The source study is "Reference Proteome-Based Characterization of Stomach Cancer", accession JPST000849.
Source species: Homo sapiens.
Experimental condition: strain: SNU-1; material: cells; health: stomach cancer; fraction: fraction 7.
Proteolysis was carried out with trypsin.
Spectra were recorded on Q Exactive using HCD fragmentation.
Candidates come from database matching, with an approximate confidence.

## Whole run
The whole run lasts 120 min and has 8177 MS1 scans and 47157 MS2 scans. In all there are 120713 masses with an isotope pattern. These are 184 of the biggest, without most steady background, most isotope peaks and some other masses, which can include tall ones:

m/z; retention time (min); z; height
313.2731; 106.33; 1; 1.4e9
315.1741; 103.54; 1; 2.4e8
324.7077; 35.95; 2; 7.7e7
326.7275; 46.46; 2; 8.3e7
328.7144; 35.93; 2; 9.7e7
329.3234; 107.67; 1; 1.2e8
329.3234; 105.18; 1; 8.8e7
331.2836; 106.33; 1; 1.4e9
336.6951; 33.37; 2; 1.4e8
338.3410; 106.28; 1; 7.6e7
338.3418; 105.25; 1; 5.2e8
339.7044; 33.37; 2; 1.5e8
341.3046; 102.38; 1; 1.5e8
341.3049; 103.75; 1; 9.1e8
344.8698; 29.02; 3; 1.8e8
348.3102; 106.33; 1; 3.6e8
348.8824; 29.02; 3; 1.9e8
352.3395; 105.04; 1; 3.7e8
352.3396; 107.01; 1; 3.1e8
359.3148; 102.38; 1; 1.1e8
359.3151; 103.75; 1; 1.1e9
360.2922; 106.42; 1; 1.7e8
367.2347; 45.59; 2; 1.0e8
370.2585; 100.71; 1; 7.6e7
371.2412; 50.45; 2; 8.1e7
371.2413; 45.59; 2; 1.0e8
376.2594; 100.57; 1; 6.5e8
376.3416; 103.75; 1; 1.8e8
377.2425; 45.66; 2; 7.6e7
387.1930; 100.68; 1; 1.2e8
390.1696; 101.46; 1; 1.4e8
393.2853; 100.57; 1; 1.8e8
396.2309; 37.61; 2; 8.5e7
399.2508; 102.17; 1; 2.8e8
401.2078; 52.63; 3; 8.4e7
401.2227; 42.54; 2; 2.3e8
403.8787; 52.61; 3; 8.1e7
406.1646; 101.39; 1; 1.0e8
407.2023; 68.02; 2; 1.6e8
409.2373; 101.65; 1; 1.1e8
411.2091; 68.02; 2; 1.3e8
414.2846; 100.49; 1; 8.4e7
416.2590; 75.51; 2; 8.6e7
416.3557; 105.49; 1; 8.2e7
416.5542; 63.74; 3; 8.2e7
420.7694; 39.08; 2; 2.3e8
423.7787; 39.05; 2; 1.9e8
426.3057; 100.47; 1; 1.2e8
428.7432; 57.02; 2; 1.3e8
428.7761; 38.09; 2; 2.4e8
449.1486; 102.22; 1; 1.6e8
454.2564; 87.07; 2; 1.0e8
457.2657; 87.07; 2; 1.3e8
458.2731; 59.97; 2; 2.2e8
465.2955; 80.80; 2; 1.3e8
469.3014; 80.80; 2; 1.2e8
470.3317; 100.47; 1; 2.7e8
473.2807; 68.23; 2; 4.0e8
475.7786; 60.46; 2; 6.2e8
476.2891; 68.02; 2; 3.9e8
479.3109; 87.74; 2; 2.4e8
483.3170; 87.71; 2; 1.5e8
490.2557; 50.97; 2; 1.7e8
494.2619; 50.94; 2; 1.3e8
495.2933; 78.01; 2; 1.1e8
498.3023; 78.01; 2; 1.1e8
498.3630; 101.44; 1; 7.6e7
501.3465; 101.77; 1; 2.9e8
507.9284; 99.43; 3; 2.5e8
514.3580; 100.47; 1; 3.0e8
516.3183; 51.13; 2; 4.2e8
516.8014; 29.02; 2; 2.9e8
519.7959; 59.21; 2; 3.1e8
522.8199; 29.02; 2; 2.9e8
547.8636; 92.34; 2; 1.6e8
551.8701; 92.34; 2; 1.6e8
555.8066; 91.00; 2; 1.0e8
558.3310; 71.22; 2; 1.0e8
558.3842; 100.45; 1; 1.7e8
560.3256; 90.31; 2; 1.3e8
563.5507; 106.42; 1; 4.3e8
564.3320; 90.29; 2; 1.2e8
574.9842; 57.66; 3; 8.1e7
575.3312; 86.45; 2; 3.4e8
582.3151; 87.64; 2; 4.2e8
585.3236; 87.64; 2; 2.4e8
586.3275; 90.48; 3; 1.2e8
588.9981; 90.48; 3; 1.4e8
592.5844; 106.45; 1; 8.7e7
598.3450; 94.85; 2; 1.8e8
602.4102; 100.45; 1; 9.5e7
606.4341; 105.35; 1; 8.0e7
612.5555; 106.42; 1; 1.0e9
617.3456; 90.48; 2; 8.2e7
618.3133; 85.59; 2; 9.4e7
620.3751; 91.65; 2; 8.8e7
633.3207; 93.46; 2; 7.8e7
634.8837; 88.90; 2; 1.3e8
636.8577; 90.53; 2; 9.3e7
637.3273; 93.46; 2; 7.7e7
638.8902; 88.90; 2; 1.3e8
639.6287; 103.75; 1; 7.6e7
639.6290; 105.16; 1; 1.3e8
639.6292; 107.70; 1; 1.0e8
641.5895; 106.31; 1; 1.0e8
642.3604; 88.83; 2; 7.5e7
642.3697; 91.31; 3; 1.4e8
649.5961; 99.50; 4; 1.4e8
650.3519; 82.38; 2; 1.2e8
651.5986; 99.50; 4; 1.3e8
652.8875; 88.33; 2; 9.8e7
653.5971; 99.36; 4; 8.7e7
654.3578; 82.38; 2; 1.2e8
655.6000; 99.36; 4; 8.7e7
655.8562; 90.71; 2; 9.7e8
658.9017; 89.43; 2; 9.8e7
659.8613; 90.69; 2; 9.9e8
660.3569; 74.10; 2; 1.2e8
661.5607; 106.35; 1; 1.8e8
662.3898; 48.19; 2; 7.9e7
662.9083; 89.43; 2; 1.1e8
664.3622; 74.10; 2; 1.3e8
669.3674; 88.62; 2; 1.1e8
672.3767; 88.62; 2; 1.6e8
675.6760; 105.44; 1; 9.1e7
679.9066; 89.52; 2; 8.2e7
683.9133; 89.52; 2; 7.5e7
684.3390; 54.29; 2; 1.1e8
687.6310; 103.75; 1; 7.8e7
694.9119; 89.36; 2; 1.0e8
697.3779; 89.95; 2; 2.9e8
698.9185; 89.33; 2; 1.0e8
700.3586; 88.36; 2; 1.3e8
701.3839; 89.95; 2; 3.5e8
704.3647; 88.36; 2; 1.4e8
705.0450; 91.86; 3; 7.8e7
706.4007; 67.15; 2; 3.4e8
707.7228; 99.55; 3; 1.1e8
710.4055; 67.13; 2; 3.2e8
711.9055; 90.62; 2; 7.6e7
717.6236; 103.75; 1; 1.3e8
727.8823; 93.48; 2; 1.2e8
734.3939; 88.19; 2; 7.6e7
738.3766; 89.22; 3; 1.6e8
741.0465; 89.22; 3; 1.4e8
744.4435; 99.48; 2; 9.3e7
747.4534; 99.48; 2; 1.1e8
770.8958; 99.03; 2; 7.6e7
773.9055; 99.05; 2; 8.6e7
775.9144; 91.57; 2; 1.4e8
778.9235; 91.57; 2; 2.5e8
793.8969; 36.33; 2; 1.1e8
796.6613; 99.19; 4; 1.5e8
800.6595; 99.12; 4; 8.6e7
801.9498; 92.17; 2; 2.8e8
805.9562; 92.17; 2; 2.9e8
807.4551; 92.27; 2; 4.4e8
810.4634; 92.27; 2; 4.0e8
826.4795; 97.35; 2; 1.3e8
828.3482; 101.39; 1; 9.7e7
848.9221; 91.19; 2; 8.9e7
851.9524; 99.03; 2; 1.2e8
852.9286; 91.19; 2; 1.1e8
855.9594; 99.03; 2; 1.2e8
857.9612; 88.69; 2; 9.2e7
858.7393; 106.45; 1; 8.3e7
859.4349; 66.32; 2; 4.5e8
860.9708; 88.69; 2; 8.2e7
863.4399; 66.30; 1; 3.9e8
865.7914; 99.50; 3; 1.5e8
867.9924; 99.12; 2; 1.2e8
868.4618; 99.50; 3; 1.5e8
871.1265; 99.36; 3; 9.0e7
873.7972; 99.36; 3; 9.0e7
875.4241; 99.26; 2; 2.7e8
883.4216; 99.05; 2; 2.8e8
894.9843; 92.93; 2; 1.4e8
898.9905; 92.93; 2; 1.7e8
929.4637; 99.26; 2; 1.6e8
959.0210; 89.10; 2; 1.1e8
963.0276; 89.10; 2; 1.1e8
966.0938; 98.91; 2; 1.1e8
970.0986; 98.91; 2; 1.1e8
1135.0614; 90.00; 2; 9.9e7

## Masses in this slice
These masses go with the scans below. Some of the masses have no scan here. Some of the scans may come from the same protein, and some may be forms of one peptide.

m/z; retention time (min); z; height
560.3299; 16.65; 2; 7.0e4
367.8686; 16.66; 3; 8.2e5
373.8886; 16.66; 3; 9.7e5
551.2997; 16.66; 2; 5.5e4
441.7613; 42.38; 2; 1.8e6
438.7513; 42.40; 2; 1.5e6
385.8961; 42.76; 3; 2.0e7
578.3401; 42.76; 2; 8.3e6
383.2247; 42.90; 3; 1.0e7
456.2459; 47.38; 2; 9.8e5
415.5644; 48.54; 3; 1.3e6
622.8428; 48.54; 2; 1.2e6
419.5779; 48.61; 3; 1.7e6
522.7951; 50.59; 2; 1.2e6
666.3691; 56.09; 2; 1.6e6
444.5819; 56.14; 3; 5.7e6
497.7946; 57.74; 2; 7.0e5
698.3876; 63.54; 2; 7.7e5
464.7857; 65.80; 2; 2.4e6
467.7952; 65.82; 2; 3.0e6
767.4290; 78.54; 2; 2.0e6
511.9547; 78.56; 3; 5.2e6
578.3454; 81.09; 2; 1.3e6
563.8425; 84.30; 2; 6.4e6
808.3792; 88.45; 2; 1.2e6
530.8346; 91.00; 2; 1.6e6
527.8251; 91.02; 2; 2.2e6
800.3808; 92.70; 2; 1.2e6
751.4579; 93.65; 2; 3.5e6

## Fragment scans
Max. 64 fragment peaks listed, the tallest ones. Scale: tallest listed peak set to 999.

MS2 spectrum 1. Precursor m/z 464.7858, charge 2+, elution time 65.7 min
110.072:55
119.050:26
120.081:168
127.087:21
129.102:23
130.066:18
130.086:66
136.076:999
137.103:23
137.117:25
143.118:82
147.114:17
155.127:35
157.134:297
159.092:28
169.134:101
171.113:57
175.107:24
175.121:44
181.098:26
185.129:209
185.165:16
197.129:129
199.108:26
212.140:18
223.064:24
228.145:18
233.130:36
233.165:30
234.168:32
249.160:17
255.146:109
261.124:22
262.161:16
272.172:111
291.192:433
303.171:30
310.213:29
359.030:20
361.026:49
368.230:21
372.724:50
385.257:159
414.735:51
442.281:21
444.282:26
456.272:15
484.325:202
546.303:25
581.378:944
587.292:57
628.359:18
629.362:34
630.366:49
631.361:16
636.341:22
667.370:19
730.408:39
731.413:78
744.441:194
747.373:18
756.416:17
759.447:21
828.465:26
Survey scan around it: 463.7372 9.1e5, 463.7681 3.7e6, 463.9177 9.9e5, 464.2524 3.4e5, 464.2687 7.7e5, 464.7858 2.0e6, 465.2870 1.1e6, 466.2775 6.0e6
Peaks accounted for: 175.121 (y1 +R); 272.172 (y2 +P); 385.257 (y3 +I); 484.325 (y4 +V); 581.378 (y5 +P); 291.192 (y5 2+); 744.441 (y6 +Y); 372.724 (y6 2+); 185.129 (b2 +AL); 255.146 (y2-NH3); 368.230 (y3-NH3); 157.134 (a2); 456.272 (prec-NH3 2+); 169.134 (internal-PV-CO); 197.129 (internal-PV); 233.130 (internal-YP-CO); 261.124 (internal-YP); 310.213 (internal-PVI); 136.076 (imm Y)
Best hit: ALYPVIPR [0.99]
Protein: Polyribonucleotide nucleotidyltransferase 1, mitochondrial (PNPT1, Q8TCS8)

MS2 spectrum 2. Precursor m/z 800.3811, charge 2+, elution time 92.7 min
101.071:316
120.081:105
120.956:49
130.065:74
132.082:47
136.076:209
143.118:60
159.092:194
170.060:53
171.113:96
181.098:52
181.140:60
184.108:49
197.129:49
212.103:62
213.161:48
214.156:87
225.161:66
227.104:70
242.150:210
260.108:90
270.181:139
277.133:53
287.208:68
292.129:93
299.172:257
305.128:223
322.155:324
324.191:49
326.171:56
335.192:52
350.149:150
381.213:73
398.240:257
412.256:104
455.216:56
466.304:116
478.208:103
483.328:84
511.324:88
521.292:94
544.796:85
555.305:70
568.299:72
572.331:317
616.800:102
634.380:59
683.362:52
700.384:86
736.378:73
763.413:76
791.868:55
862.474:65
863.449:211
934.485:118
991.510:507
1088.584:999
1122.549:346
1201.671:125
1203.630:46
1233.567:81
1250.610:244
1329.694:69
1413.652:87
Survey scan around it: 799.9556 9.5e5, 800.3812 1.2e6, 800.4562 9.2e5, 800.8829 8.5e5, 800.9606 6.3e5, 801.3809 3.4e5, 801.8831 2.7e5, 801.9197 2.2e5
Peaks accounted for: 181.140 (y1 +R(+6)); 572.331 (y4 +PFF); 700.384 (y5 +Q); 863.449 (y6 +Y); 934.485 (y7 +A); 991.510 (y8 +G); 1122.549 (y9 +M); 1250.610 (y10 +Q); 1413.652 (y11 +Y); 350.149 (b2 +WY); 478.208 (b3 +Q); 555.305 (y4-NH3); 683.362 (y5-NH3); 1233.567 (y10-NH3); 322.155 (a2); 791.868 (prec-NH3 2+); 260.108 (internal-MGA); 292.129 (internal-GAY); 101.071 (imm Q); 120.081 (imm F); 136.076 (imm Y); 159.092 (imm W)
Best hit: WYQMGAYQPFFR(+6) [0.99]
Protein: Neutral alpha-glucosidase AB (GANAB, Q14697)

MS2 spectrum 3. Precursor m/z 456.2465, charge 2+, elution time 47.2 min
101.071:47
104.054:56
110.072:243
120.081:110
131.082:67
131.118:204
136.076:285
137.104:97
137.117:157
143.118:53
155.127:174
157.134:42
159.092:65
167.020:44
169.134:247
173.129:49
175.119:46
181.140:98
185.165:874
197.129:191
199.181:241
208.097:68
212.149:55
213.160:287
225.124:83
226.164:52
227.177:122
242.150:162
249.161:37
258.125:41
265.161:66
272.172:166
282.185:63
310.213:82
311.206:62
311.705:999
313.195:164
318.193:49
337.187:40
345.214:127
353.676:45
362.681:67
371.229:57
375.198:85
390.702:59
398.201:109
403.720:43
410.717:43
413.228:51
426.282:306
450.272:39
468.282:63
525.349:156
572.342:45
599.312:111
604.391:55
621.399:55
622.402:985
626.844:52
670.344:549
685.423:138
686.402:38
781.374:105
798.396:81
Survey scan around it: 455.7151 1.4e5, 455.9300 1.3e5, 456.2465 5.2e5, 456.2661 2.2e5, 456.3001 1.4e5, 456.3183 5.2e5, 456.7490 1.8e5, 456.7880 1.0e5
Peaks accounted for: 181.140 (y1 +R(+6)); 282.185 (y2 +T); 413.228 (y3 +M); 599.312 (y4 +W); 670.344 (y5 +A); 798.396 (y6 +Q); 242.150 (b2 +LQ); 265.161 (y2-NH3); 781.374 (y6-NH3); 390.702 (y6-H2O 2+); 225.124 (b2-NH3); 101.071 (imm Q); 104.054 (imm M); 159.092 (imm W)
Best hit: LQAWMTR(+6) [0.99]
Protein: Sorting nexin-9 (SNX9, Q9Y5X1)

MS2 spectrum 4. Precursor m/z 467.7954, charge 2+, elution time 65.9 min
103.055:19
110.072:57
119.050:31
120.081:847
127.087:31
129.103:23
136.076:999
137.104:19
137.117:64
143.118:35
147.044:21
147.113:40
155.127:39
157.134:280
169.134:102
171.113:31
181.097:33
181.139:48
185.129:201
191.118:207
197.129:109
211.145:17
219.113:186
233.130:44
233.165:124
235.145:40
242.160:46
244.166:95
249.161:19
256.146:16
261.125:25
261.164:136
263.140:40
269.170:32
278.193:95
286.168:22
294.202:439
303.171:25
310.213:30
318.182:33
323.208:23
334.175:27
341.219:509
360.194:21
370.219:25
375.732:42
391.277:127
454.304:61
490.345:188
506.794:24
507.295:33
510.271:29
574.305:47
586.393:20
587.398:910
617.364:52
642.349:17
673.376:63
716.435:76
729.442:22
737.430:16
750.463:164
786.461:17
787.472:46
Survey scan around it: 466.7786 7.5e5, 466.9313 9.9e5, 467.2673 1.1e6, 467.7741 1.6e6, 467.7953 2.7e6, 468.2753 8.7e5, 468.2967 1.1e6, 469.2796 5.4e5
Against scan 1, this peptide measures about 6.02 Da heavier. The peaks in common include scan 1's b2. Shifted by that mass: that scan's y1 to 181.139, y2 to 278.193, y3 to 391.277, y4 to 490.345, y5 to 587.398.
Peaks accounted for: 181.139 (y1 +R(+6)); 278.193 (y2 +P); 391.277 (y3 +I); 490.345 (y4 +V); 587.398 (y5 +P); 294.202 (y5 2+); 750.463 (y6 +Y); 375.732 (y6 2+); 185.129 (b2 +AL); 261.164 (y2-NH3); 157.134 (a2); 169.134 (internal-PV-CO); 197.129 (internal-PV); 211.145 (internal-IP); 233.130 (internal-YP-CO); 261.125 (internal-YP); 310.213 (internal-PVI); 360.194 (internal-YPV); 136.076 (imm Y)
Best hit: ALYPVIPR(+6) [0.99]
Protein: Polyribonucleotide nucleotidyltransferase 1, mitochondrial (PNPT1, Q8TCS8)

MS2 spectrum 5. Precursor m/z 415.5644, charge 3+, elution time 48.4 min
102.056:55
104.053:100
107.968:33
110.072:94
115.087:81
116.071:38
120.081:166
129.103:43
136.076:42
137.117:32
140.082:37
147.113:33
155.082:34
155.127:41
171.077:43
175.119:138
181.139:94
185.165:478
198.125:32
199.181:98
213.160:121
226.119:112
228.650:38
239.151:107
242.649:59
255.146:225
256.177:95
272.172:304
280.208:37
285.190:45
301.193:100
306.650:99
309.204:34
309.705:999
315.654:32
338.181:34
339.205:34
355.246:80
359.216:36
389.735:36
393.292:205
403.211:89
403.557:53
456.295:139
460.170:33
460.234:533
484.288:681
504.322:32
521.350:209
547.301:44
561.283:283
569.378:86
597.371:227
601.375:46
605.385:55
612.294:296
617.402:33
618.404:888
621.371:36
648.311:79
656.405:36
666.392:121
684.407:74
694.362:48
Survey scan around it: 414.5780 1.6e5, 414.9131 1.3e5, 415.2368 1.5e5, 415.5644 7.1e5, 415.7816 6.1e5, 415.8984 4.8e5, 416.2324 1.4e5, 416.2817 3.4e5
Peaks accounted for: 175.119 (y1 +R); 272.172 (y2 +P); 403.211 (y3 +M); 460.234 (y4 +G); 561.283 (y5 +T); 648.311 (y6 +S); 256.177 (b2 +VR); 355.246 (b3 +V); 484.288 (b4 +E); 242.649 (b4 2+); 597.371 (b5 +L); 684.407 (b6 +S); 255.146 (y2-NH3); 315.654 (y6-H2O 2+); 239.151 (b2-NH3); 666.392 (b6-H2O); 456.295 (a4); 569.378 (a5); 102.056 (imm E); 104.053 (imm M)
Best hit: VRVELSTGMPR [0.99]
Protein: Serine/arginine-rich splicing factor 7 (SRSF7, Q16629)

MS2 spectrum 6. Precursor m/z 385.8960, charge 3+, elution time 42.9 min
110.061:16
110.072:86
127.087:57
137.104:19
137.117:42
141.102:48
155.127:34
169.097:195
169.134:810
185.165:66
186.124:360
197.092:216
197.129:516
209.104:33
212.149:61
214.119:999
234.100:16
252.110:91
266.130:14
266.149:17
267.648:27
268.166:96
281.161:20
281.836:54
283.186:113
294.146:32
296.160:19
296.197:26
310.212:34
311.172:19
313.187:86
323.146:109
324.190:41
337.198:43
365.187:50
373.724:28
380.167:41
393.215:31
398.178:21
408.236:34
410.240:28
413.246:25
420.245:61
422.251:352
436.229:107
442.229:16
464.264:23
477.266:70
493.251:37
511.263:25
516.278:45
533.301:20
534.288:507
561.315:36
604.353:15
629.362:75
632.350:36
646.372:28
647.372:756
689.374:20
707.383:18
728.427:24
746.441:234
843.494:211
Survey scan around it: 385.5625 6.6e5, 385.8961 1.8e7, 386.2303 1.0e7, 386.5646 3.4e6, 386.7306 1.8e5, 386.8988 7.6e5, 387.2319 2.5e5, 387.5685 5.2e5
Peaks accounted for: 155.127 (y1 +K(+8)); 212.149 (y2 +G); 283.186 (y3 +A); 420.245 (y4 +H); 477.266 (y5 +G); 534.288 (y6 +G); 267.648 (y6 2+); 647.372 (y7 +I); 324.190 (y7 2+); 746.441 (y8 +V); 373.724 (y8 2+); 843.494 (y9 +P); 422.251 (y9 2+); 281.836 (y9 3+); 214.119 (b2 +VN); 313.187 (b3 +V); 410.240 (b4 +P); 137.117 (y1-H2O); 197.092 (b2-NH3); 296.160 (b3-NH3); 393.215 (b4-NH3); 186.124 (a2); 169.134 (internal-VP-CO); 197.129 (internal-VP); 209.104 (internal-HA); 252.110 (internal-GGH); 296.197 (internal-VPV); 310.212 (internal-PVI); 311.172 (internal-NVP); 323.146 (internal-GGHA); 561.315 (internal-PVIGGH); 110.072 (imm H)
Best hit: VNVPVIGGHAGK(+8) [0.99]
Protein: Malate dehydrogenase, mitochondrial (MDH2, P40926)

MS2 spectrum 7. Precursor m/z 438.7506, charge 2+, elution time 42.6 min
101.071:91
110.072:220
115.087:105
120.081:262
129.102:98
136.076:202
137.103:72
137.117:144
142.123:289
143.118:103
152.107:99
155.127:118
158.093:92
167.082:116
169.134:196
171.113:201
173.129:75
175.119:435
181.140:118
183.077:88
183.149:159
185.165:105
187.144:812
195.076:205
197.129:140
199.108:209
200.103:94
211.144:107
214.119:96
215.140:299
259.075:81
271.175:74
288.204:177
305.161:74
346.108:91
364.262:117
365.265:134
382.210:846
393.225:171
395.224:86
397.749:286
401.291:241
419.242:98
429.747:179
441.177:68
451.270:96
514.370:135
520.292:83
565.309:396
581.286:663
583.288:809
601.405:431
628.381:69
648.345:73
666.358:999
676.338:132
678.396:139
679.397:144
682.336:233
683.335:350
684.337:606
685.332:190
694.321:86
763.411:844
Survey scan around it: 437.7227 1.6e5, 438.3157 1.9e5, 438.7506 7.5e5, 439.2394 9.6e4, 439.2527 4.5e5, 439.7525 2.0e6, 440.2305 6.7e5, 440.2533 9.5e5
Peaks accounted for: 175.119 (y1 +R); 288.204 (y2 +L); 451.270 (y3 +Y); 565.309 (y4 +N); 666.358 (y5 +T); 763.411 (y6 +P); 382.210 (y6 2+); 211.144 (b2 +IP); 158.093 (y1-NH3); 271.175 (y2-NH3); 648.345 (y5-H2O); 183.149 (a2); 429.747 (prec-H2O 2+); 136.076 (imm Y)
Best hit: IPTNYLR [0.99]
Protein: Polyribonucleotide nucleotidyltransferase 1, mitochondrial (PNPT1, Q8TCS8)

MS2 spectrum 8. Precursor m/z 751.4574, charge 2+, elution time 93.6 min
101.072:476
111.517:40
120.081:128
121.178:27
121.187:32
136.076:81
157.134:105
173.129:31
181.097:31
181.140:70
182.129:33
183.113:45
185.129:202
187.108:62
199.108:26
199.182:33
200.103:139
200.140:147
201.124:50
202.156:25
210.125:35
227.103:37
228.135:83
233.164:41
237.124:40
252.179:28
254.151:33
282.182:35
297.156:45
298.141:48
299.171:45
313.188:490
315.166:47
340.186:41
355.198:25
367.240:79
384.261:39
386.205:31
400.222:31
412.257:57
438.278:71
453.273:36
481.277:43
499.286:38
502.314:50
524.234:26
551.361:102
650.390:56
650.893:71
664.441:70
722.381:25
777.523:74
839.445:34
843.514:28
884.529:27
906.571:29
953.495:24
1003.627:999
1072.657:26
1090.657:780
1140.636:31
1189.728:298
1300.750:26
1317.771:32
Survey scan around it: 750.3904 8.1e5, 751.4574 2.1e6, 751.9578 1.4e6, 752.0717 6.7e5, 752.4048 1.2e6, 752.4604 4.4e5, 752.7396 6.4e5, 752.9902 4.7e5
Peaks accounted for: 181.140 (y1 +R(+6)); 367.240 (y3 +SV); 438.278 (y4 +A); 551.361 (y5 +L); 664.441 (y6 +L); 777.523 (y7 +L); 906.571 (y8 +E); 1003.627 (y9 +P); 502.314 (y9 2+); 1090.657 (y10 +S); 1189.728 (y11 +V); 1317.771 (y12 +Q); 185.129 (b2 +LA); 313.188 (b3 +Q); 412.257 (b4 +V); 499.286 (b5 +S); 1072.657 (y10-H2O); 1300.750 (y12-NH3); 650.390 (y12-H2O 2+); 481.277 (b5-H2O); 157.134 (a2); 384.261 (a4); 187.108 (internal-VS); 199.108 (internal-PE-CO); 200.103 (internal-AQ); 200.140 (internal-QV-CO); 227.103 (internal-PE); 228.135 (internal-QV); 297.156 (internal-QVS-H2O); 299.171 (internal-AQV); 315.166 (internal-QVS); 340.186 (internal-PEL); 386.205 (internal-AQVS); 453.273 (internal-PELL); 101.072 (imm Q); 650.893 (y12-H2O 2+ isotope)
Best hit: LAQVSPELLLASVR(+6) [0.99]
Protein: Exportin-T (XPOT, O43592)

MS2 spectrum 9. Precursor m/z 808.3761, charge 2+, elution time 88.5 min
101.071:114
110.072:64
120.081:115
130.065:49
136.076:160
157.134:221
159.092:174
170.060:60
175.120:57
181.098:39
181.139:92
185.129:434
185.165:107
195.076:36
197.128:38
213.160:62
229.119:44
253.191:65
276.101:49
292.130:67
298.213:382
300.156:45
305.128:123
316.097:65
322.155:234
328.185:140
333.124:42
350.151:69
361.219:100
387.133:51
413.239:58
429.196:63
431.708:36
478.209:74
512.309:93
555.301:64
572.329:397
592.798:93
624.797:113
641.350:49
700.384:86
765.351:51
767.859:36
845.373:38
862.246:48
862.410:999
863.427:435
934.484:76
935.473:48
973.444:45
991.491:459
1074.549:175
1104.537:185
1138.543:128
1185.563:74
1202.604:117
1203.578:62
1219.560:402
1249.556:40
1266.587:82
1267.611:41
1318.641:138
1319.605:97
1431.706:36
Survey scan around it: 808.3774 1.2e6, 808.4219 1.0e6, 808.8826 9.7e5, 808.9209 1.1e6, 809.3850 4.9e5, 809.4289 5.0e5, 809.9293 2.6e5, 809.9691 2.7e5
Relative to scan 2, this peptide measures about 15.99 Da heavier. Recurring here: scan 2's b2, b3, y1, y4, y5, y7 and y8. Moved by the same mass: that scan's y9 to 1138.543, y10 to 1266.587.
Peaks accounted for: 181.139 (y1 +R(+6)); 572.329 (y4 +PFF); 700.384 (y5 +Q); 934.484 (y7 +AY); 991.491 (y8 +G); 1138.543 (y9 +M(ox)); 1266.587 (y10 +Q); 350.151 (b2 +WY); 478.209 (b3 +Q); 555.301 (y4-NH3); 1074.549 (y9-CH4SO); 1202.604 (y10-CH4SO); 1249.556 (y10-NH3); 322.155 (a2); 276.101 (internal-M(ox)GA); 292.130 (internal-GAY); 333.124 (internal-QM(ox)G); 101.071 (imm Q); 120.081 (imm F); 136.076 (imm Y); 159.092 (imm W)
Best hit: WYQM(ox)GAYQPFFR(+6) [0.99]
Protein: Neutral alpha-glucosidase AB (GANAB, Q14697)

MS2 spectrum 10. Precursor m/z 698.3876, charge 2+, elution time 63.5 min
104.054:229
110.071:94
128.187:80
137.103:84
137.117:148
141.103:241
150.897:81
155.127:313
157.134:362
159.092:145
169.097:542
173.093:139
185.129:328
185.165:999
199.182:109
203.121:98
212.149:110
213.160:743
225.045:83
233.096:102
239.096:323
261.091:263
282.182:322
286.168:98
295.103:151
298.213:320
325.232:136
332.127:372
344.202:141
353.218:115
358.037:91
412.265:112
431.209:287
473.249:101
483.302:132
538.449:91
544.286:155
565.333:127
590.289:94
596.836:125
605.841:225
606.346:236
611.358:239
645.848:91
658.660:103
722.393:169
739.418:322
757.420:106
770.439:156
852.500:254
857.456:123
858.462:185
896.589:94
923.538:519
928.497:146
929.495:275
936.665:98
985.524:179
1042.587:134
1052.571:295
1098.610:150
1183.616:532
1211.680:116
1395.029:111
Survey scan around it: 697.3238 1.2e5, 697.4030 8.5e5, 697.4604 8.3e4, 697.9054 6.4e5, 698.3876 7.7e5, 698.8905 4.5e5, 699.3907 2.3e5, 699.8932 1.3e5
Peaks accounted for: 155.127 (y1 +K(+8)); 325.232 (y3 +VA); 412.265 (y4 +S); 483.302 (y5 +A); 611.358 (y6 +Q); 739.418 (y7 +Q); 852.500 (y8 +I); 923.538 (y9 +A); 1052.571 (y10 +E); 1183.616 (y11 +M); 213.160 (b2 +IV); 344.202 (b3 +M); 473.249 (b4 +E); 544.286 (b5 +A); 137.117 (y1-H2O); 722.393 (y7-NH3); 185.165 (a2); 157.134 (internal-AI-CO); 185.129 (internal-AI); 233.096 (internal-ME-CO); 261.091 (internal-ME); 332.127 (internal-MEA); 104.054 (imm M)
Best hit: IVMEAIQQASVAK(+8) [0.90]
Protein: Polyribonucleotide nucleotidyltransferase 1, mitochondrial (PNPT1, Q8TCS8)

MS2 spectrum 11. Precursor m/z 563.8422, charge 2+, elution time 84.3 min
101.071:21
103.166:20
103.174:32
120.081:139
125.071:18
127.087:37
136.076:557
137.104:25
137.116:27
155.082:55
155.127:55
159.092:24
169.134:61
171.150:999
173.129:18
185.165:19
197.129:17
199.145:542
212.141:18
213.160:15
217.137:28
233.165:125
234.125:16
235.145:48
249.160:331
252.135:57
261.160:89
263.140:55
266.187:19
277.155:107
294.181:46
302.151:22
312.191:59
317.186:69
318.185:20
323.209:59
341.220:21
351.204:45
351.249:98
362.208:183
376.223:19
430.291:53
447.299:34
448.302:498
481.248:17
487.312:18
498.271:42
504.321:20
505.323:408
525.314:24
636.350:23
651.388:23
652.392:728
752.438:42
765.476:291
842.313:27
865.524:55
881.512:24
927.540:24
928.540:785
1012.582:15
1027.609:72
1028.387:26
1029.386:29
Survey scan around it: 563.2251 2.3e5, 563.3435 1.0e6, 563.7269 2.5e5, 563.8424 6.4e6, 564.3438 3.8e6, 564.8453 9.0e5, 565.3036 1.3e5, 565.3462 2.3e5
Peaks accounted for: 155.127 (y1 +K(+8)); 351.249 (y3 +PV); 448.302 (y4 +P); 505.323 (y5 +G); 652.392 (y6 +F); 765.476 (y7 +I); 928.540 (y8 +Y); 1027.609 (y9 +V); 199.145 (b2 +VV); 362.208 (b3 +Y); 137.116 (y1-H2O); 430.291 (y4-H2O); 318.185 (y6-NH3 2+); 171.150 (a2); 127.087 (internal-GP-CO); 155.082 (internal-GP); 169.134 (internal-PV-CO); 197.129 (internal-PV); 233.165 (internal-IF-CO); 235.145 (internal-VY-CO); 249.160 (internal-YI-CO); 252.135 (internal-GPP); 261.160 (internal-IF); 263.140 (internal-VY); 277.155 (internal-YI); 294.181 (internal-PPV); 302.151 (internal-FGP); 351.204 (internal-GPPV); 376.223 (internal-VYI); 481.248 (internal-YIFG); 120.081 (imm F); 136.076 (imm Y)
Best hit: VVYIFGPPVK(+8) [0.99]
Protein: GMP synthase [glutamine-hydrolyzing] (GMPS, P49915)

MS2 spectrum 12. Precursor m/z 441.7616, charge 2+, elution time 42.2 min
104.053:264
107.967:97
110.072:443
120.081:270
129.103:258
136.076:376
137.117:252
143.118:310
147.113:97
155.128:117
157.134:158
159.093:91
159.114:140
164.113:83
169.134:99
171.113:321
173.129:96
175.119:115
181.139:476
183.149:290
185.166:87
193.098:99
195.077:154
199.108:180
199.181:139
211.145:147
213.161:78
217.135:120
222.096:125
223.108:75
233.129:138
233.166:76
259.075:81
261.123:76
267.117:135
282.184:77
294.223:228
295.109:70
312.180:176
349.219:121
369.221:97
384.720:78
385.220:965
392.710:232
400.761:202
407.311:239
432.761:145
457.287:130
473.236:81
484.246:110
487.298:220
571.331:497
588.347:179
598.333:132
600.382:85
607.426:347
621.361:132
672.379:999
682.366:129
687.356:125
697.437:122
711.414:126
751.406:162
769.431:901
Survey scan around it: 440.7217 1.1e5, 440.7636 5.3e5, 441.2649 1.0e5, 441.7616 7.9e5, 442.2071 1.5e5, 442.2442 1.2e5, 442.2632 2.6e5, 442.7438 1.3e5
Compared with scan 7, this peptide measures about 6.02 Da heavier. The peaks in common include that scan's b2. Moved by the same mass: scan 7's y1 to 181.139, y2 to 294.223, y3 to 457.287, y4 to 571.331, y5 to 672.379.
Peaks accounted for: 181.139 (y1 +R(+6)); 294.223 (y2 +L); 457.287 (y3 +Y); 571.331 (y4 +N); 672.379 (y5 +T); 769.431 (y6 +P); 385.220 (y6 2+); 211.145 (b2 +IP); 164.113 (y1-NH3); 183.149 (a2); 432.761 (prec-H2O 2+); 171.113 (internal-PT-CO); 199.108 (internal-PT); 136.076 (imm Y)
Best hit: IPTNYLR(+6) [0.99]
Protein: Polyribonucleotide nucleotidyltransferase 1, mitochondrial (PNPT1, Q8TCS8)

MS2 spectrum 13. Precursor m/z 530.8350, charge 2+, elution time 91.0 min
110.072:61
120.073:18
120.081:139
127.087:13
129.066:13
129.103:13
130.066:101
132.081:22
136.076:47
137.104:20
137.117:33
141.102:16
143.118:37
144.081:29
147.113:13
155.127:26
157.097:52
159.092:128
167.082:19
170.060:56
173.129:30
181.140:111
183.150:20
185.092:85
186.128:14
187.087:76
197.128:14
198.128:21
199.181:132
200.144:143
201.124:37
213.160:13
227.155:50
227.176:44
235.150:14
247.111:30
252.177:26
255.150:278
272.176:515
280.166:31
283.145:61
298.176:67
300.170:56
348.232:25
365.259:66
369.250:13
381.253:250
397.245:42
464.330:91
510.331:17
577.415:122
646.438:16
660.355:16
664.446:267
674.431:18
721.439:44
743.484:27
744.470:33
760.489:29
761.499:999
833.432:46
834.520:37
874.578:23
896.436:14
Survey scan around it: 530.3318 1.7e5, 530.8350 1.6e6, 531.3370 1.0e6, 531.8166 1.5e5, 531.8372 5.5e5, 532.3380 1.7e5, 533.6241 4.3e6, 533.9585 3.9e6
Peaks accounted for: 181.140 (y1 +R(+6)); 252.177 (y2 +A); 365.259 (y3 +L); 464.330 (y4 +V); 577.415 (y5 +L); 664.446 (y6 +S); 761.499 (y7 +P); 381.253 (y7 2+); 874.578 (y8 +L); 300.170 (b2 +WL); 235.150 (y2-NH3); 348.232 (y3-NH3); 646.438 (y6-H2O); 743.484 (y7-H2O); 744.470 (y7-NH3); 272.176 (a2); 157.097 (internal-PS-CO); 167.082 (internal-PS-H2O); 173.129 (internal-SL-CO); 185.092 (internal-PS); 201.124 (internal-SL); 213.160 (internal-LV); 280.166 (internal-LPS-H2O); 298.176 (internal-LPS); 397.245 (internal-PSLV); 510.331 (internal-PSLVL); 159.092 (imm W)
Best hit: WLPSLVLAR(+6) [0.99]
Protein: Equilibrative nucleoside transporter 1 (SLC29A1, Q99808)

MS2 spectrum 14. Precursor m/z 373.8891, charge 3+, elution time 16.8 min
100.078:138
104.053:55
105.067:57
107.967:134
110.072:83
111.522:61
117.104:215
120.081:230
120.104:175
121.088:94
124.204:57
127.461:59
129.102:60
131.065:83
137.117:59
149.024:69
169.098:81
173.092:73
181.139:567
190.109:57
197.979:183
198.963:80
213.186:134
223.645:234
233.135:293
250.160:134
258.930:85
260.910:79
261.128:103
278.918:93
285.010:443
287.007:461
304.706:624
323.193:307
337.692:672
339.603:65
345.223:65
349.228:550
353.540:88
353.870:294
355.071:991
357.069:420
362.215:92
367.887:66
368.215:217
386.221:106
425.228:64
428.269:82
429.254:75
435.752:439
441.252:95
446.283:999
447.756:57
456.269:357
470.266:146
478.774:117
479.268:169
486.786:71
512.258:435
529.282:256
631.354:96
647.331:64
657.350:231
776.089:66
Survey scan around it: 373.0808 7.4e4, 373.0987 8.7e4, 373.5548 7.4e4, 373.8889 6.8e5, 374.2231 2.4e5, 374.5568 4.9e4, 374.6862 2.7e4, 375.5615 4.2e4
Peaks accounted for: 181.139 (y1 +R(+6)); 349.228 (y3 +PA); 446.283 (y4 +P); 223.645 (y4 2+); 304.706 (y5 2+ +R(+6)); 362.215 (y6 2+ +D); 435.752 (y7 2+ +F); 250.160 (b2 +SR(+6)); 512.258 (b4 +FD); 337.692 (b5 2+ +R(+6)); 386.221 (b6 2+ +P); 470.266 (b8 2+ +PA); 428.269 (y4-H2O); 429.254 (y4-NH3); 233.135 (b2-NH3); 190.109 (b3-H2O 2+); 657.350 (b5-NH3); 367.887 (prec-H2O 3+); 368.215 (prec-NH3 3+); 169.098 (internal-PA); 425.228 (internal-R(+6)FD); 120.081 (imm F)
Best hit: SR(+6)FDR(+6)PPAR(+6) [0.99]
Protein: Serine/arginine-rich splicing factor 7 (SRSF7, Q16629)

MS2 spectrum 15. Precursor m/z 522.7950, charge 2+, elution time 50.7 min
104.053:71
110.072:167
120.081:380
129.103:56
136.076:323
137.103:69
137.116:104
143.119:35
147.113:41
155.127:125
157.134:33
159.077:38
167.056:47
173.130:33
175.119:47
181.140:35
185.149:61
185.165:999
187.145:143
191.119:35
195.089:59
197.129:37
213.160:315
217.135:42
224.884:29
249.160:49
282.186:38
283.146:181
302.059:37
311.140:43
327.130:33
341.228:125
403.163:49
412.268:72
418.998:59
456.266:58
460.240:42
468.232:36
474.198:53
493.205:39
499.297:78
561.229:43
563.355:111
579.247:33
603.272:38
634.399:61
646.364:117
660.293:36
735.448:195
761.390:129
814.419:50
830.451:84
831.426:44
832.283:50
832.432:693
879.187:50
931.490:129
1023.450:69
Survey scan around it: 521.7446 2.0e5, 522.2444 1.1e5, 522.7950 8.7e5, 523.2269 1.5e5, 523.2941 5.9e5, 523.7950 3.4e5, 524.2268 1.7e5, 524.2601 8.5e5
Peaks accounted for: 155.127 (y1 +K(+8)); 341.228 (y3 +SV); 412.268 (y4 +A); 499.297 (y5 +S); 646.364 (y6 +F); 761.390 (y7 +D); 832.432 (y8 +A); 931.490 (y9 +V); 213.160 (b2 +IV); 137.116 (y1-H2O); 814.419 (y8-H2O); 185.165 (a2); 159.077 (internal-SA); 120.081 (imm F)
Best hit: IVADFSASVK(+8) [0.99]
Protein: GMP synthase [glutamine-hydrolyzing] (GMPS, P49915)

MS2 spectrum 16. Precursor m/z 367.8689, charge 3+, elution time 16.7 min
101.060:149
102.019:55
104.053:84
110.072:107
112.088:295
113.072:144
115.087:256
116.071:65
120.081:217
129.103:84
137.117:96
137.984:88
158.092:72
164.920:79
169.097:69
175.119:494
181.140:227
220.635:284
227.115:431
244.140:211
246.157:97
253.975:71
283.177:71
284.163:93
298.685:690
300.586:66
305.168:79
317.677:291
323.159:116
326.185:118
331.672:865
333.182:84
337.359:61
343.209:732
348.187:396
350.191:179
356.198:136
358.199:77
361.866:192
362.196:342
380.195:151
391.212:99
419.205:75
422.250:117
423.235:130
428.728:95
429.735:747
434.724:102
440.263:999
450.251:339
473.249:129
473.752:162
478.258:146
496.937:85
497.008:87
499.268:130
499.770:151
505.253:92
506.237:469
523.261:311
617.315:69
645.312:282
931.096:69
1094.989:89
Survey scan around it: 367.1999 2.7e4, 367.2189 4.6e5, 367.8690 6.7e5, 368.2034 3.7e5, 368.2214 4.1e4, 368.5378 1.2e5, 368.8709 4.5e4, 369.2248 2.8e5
Peaks accounted for: 175.119 (y1 +R); 246.157 (y2 +A); 343.209 (y3 +P); 440.263 (y4 +P); 220.635 (y4 2+); 298.685 (y5 2+ +R); 356.198 (y6 2+ +D); 429.735 (y7 2+ +F); 244.140 (b2 +SR); 391.212 (b3 +F); 506.237 (b4 +D); 331.672 (b5 2+ +R); 380.195 (b6 2+ +P); 428.728 (b7 2+ +P); 158.092 (y1-NH3); 326.185 (y3-NH3); 422.250 (y4-H2O); 423.235 (y4-NH3); 499.268 (y8-NH3 2+); 227.115 (b2-NH3); 645.312 (b5-NH3); 323.159 (b5-NH3 2+); 361.866 (prec-H2O 3+); 362.196 (prec-NH3 3+); 169.097 (internal-PA); 419.205 (internal-RFD); 112.088 (imm R-NH3); 120.081 (imm F); 499.770 (y8-NH3 2+ isotope)
Best hit: SRFDRPPAR [0.99]
Protein: Serine/arginine-rich splicing factor 7 (SRSF7, Q16629)

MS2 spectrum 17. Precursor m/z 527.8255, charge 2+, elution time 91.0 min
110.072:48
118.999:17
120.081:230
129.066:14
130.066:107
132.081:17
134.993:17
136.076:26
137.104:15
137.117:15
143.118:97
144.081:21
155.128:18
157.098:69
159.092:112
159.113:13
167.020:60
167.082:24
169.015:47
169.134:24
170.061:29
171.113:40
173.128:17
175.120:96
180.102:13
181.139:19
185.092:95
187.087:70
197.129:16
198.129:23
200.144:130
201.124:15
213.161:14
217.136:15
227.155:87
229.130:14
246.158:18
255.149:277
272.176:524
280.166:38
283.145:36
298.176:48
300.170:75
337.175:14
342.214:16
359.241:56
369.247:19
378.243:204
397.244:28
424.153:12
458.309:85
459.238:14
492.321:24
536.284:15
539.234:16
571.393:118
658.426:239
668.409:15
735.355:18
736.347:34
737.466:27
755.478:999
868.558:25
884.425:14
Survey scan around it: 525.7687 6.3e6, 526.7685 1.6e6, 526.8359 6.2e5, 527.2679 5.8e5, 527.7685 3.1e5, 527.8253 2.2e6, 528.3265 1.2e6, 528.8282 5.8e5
Against scan 13, this peptide measures about 6.02 Da lighter. Recurring here: that scan's b2. Moved by the same mass: scan 13's y1 to 175.120, y2 to 246.158, y3 to 359.241, y4 to 458.309, y5 to 571.393.
Peaks accounted for: 175.120 (y1 +R); 246.158 (y2 +A); 359.241 (y3 +L); 458.309 (y4 +V); 571.393 (y5 +L); 658.426 (y6 +S); 755.478 (y7 +P); 378.243 (y7 2+); 868.558 (y8 +L); 300.170 (b2 +WL); 229.130 (y2-NH3); 342.214 (y3-NH3); 737.466 (y7-H2O); 272.176 (a2); 157.098 (internal-PS-CO); 167.082 (internal-PS-H2O); 173.128 (internal-SL-CO); 185.092 (internal-PS); 201.124 (internal-SL); 213.161 (internal-LV); 280.166 (internal-LPS-H2O); 298.176 (internal-LPS); 397.244 (internal-PSLV); 159.092 (imm W)
Best hit: WLPSLVLAR [0.99]
Protein: Equilibrative nucleoside transporter 1 (SLC29A1, Q99808)

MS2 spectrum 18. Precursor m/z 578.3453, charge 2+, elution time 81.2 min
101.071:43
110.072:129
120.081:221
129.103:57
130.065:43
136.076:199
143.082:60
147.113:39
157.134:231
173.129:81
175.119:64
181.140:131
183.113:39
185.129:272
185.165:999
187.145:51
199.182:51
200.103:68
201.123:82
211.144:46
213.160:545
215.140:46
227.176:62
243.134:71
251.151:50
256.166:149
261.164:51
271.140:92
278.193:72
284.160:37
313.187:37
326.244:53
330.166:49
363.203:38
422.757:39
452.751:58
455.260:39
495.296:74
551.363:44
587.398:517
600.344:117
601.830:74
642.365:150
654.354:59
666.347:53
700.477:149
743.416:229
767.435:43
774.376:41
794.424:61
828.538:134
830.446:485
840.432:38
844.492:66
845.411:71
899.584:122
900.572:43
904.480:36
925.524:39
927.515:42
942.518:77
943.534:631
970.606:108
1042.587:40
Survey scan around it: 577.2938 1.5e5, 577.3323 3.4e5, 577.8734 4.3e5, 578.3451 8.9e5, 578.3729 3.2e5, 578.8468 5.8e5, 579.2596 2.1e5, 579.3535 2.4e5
Peaks accounted for: 181.140 (y1 +R(+6)); 495.296 (y4 +SNI); 642.365 (y5 +F); 743.416 (y6 +T); 830.446 (y7 +S); 943.534 (y8 +L); 1042.587 (y9 +V); 213.160 (b2 +LV); 326.244 (b3 +L); 363.203 (y6-H2O 2+); 925.524 (y8-H2O); 185.165 (a2); 173.129 (internal-LS-CO); 183.113 (internal-LS-H2O); 201.123 (internal-LS); 120.081 (imm F)
Best hit: LVLSTFSNIR(+6) [0.99]
Protein: Protein POF1B (POF1B, Q8WVV4)

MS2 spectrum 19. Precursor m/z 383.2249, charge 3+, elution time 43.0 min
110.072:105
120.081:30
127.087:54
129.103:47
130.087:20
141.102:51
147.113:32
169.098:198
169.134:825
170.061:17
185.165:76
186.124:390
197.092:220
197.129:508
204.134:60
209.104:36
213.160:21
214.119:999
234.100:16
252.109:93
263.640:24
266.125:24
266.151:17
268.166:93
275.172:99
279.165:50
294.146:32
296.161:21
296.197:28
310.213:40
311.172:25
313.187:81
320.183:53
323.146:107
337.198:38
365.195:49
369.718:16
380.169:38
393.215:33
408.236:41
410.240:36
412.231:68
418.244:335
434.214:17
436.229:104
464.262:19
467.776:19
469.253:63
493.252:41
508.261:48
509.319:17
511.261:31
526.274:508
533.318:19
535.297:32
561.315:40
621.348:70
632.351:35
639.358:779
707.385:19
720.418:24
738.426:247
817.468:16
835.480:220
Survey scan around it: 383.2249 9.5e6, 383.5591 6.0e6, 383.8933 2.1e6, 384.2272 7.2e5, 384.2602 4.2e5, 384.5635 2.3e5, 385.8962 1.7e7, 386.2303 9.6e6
Compared with scan 6, the neutral mass is about 8.01 Da lighter. Shared peaks include scan 6's b2, b3 and b4. Shifted by that mass: scan 6's y1 to 147.113, y2 to 204.134, y3 to 275.172, y4 to 412.231, y5 to 469.253.
Peaks accounted for: 147.113 (y1 +K); 204.134 (y2 +G); 275.172 (y3 +A); 412.231 (y4 +H); 469.253 (y5 +G); 526.274 (y6 +G); 263.640 (y6 2+); 639.358 (y7 +I); 320.183 (y7 2+); 738.426 (y8 +V); 369.718 (y8 2+); 835.480 (y9 +P); 418.244 (y9 2+); 279.165 (y9 3+); 467.776 (y10 2+ +V); 214.119 (b2 +VN); 313.187 (b3 +V); 410.240 (b4 +P); 129.103 (y1-H2O); 130.087 (y1-NH3); 197.092 (b2-NH3); 296.161 (b3-NH3); 393.215 (b4-NH3); 186.124 (a2); 169.134 (internal-VP-CO); 185.165 (internal-VI-CO); 197.129 (internal-VP); 209.104 (internal-HA); 213.160 (internal-VI); 252.109 (internal-GGH); 266.125 (internal-GHA); 296.197 (internal-VPV); 310.213 (internal-PVI); 311.172 (internal-NVP); 323.146 (internal-GGHA); 365.195 (internal-IGGH); 561.315 (internal-PVIGGH); 110.072 (imm H)
Best hit: VNVPVIGGHAGK [0.99]
Protein: Malate dehydrogenase, mitochondrial (MDH2, P40926)

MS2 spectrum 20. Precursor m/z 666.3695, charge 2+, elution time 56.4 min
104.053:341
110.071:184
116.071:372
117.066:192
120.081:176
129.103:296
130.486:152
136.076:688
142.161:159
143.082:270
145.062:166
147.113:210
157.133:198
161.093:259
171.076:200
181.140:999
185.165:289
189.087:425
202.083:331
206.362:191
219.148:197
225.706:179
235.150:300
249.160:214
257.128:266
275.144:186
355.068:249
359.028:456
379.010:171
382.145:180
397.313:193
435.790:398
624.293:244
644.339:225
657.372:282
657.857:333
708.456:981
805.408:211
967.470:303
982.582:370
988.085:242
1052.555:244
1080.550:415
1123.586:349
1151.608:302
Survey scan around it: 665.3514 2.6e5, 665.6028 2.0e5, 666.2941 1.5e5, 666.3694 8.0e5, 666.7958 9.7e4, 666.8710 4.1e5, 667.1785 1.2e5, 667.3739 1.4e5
Peaks accounted for: 181.140 (y1 +R(+6)); 708.456 (y6); 435.790 (y7 2+ +R(+6)); 145.062 (b2 +SG); 202.083 (b3 +G); 624.293 (b6 +MER(+6)); 967.470 (b9 +PFV); 1080.550 (b10 +L); 1151.608 (b11 +A); 235.150 (y2-NH3); 982.582 (y8-NH3); 117.066 (a2); 657.372 (prec-H2O 2+); 657.857 (prec-NH3 2+); 104.053 (imm M); 120.081 (imm F)
Best hit: SGGMER(+6)PFVLAR(+6) [0.99]
Protein: Neutral alpha-glucosidase AB (GANAB, Q14697)

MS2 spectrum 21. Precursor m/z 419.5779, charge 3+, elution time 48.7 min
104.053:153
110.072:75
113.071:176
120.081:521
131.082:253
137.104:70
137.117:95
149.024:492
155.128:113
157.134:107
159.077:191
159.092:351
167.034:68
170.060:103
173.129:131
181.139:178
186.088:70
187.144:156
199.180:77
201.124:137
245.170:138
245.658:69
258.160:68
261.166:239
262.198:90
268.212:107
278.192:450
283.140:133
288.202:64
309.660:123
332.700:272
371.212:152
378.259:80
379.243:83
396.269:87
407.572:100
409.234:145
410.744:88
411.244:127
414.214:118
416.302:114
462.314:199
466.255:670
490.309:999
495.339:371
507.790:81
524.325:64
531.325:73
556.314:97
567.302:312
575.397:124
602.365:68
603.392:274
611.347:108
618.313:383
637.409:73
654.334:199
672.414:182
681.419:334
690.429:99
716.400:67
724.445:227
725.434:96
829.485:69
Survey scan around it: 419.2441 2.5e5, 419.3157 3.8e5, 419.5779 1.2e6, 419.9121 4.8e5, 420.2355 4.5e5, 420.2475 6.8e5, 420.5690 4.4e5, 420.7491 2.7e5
Peaks accounted for: 181.139 (y1 +R(+6)); 278.192 (y2 +P); 409.234 (y3 +M); 466.255 (y4 +G); 567.302 (y5 +T); 654.334 (y6 +S); 262.198 (b2 +VR(+6)); 490.309 (b4 +VE); 245.658 (b4 2+); 603.392 (b5 +L); 690.429 (b6 +S); 261.166 (y2-NH3); 245.170 (b2-NH3); 672.414 (b6-H2O); 462.314 (a4); 575.397 (a5); 104.053 (imm M)
Best hit: VR(+6)VELSTGMPR(+6) [0.99]
Protein: Serine/arginine-rich splicing factor 7 (SRSF7, Q16629)

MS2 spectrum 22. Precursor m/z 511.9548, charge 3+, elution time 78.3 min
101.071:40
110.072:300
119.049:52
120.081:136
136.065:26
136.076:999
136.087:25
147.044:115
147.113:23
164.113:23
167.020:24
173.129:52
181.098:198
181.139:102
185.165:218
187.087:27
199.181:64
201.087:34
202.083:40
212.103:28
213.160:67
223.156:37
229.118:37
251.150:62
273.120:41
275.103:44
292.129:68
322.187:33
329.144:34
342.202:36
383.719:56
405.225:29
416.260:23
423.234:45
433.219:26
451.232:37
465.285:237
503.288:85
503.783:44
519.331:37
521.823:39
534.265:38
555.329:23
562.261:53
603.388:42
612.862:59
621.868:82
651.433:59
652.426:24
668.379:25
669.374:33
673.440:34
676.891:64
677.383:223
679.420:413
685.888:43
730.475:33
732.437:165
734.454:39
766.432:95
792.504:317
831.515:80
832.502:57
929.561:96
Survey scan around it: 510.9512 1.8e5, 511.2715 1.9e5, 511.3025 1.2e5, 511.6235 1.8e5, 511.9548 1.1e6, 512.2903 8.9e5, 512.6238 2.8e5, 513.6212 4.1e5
Peaks accounted for: 181.139 (y1 +R(+6)); 679.420 (y6); 792.504 (y7 +L); 929.561 (y8 +H); 465.285 (y8 2+); 521.823 (y9 2+ +L); 621.868 (y11 2+ +EA); 292.129 (b2 +YQ); 164.113 (y1-NH3); 612.862 (y11-H2O 2+); 676.891 (y12-H2O 2+); 677.383 (y12-NH3 2+); 275.103 (b2-NH3); 201.087 (internal-EA); 223.156 (internal-LH-CO); 251.150 (internal-LH); 273.120 (internal-GSQ); 322.187 (internal-ALH); 329.144 (internal-QEA); 451.232 (internal-EALH); 101.071 (imm Q); 110.072 (imm H); 136.076 (imm Y)
Best hit: YQEALHLGSQLLR(+6) [0.99]
Protein: 26S proteasome non-ATPase regulatory subunit 11 (PSMD11, O00231)

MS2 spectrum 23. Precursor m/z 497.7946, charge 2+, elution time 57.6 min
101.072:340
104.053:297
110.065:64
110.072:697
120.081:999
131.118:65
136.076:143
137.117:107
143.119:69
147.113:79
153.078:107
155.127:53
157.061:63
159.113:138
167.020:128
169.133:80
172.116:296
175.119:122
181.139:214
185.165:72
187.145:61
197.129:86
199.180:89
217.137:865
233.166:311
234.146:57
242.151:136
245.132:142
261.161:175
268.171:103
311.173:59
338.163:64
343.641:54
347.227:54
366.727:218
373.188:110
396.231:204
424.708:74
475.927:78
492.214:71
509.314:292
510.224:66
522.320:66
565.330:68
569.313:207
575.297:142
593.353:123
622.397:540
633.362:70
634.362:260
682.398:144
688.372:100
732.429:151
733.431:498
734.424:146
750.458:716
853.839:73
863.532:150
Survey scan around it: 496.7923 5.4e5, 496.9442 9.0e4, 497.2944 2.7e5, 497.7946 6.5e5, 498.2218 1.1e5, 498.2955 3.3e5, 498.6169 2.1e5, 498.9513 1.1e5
Peaks accounted for: 181.139 (y1 +R(+6)); 268.171 (y2 +S); 396.231 (y3 +Q); 509.314 (y4 +I); 622.397 (y5 +L); 750.458 (y6 +Q); 245.132 (b2 +ML); 373.188 (b3 +Q); 733.431 (y6-NH3); 366.727 (y6-H2O 2+); 217.137 (a2); 101.072 (imm Q); 104.053 (imm M)
Best hit: MLQLIQSR(+6) [0.99]
Protein: Endoplasmic reticulum-Golgi intermediate compartment protein 2 (ERGIC2, Q96RQ1)

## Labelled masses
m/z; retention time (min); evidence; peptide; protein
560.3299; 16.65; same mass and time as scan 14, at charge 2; SR(+6)FDR(+6)PPAR(+6); SRSF7
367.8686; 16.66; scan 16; SRFDRPPAR; SRSF7
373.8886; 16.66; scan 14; SR(+6)FDR(+6)PPAR(+6); SRSF7
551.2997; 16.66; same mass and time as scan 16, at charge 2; SRFDRPPAR; SRSF7
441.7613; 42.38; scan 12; IPTNYLR(+6); PNPT1
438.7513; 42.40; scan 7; IPTNYLR; PNPT1
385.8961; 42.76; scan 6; VNVPVIGGHAGK(+8); MDH2
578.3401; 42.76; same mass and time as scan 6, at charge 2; VNVPVIGGHAGK(+8); MDH2
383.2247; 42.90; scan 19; VNVPVIGGHAGK; MDH2
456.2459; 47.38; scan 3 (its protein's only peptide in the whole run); LQAWMTR(+6); SNX9 (rests on one peptide)
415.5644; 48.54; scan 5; VRVELSTGMPR; SRSF7
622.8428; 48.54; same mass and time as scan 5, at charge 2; VRVELSTGMPR; SRSF7
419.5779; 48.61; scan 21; VR(+6)VELSTGMPR(+6); SRSF7
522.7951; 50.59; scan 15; IVADFSASVK(+8); GMPS
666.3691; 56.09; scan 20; SGGMER(+6)PFVLAR(+6); GANAB
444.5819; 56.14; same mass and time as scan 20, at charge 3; SGGMER(+6)PFVLAR(+6); GANAB
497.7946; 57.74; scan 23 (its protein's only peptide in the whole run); MLQLIQSR(+6); ERGIC2 (rests on one peptide)
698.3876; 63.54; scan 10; IVMEAIQQASVAK(+8); PNPT1
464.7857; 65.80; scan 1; ALYPVIPR; PNPT1
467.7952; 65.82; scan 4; ALYPVIPR(+6); PNPT1
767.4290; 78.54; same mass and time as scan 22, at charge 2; YQEALHLGSQLLR(+6); PSMD11
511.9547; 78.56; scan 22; YQEALHLGSQLLR(+6); PSMD11
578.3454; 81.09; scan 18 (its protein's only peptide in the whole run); LVLSTFSNIR(+6); POF1B (rests on one peptide)
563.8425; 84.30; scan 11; VVYIFGPPVK(+8); GMPS
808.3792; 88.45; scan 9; WYQM(ox)GAYQPFFR(+6); GANAB
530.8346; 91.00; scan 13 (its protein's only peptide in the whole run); WLPSLVLAR(+6); SLC29A1 (rests on one peptide)
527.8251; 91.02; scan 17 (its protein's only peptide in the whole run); WLPSLVLAR; SLC29A1 (rests on one peptide)
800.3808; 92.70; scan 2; WYQMGAYQPFFR(+6); GANAB
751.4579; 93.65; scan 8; LAQVSPELLLASVR(+6); XPOT

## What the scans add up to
- Scans 1, 4, 7, 10 and 12: 3 peptides of Polyribonucleotide nucleotidyltransferase 1, mitochondrial (PNPT1, Q8TCS8). These scans cover residues 112-118, 457-464 and 570-582 of its 783 residues.
- Scans 2, 9 and 20: 2 peptides of Neutral alpha-glucosidase AB (GANAB, Q14697). These scans cover residues 591-602 and 663-674 of its 944 residues.
- Scans 5, 14, 16 and 21: 2 peptides of Serine/arginine-rich splicing factor 7 (SRSF7, Q16629). These scans cover residues 77-87 and 89-97 of its 238 residues.
- Scans 11 and 15: 2 peptides of GMP synthase [glutamine-hydrolyzing] (GMPS, P49915). These scans cover residues 468-477 and 560-569 of its 693 residues.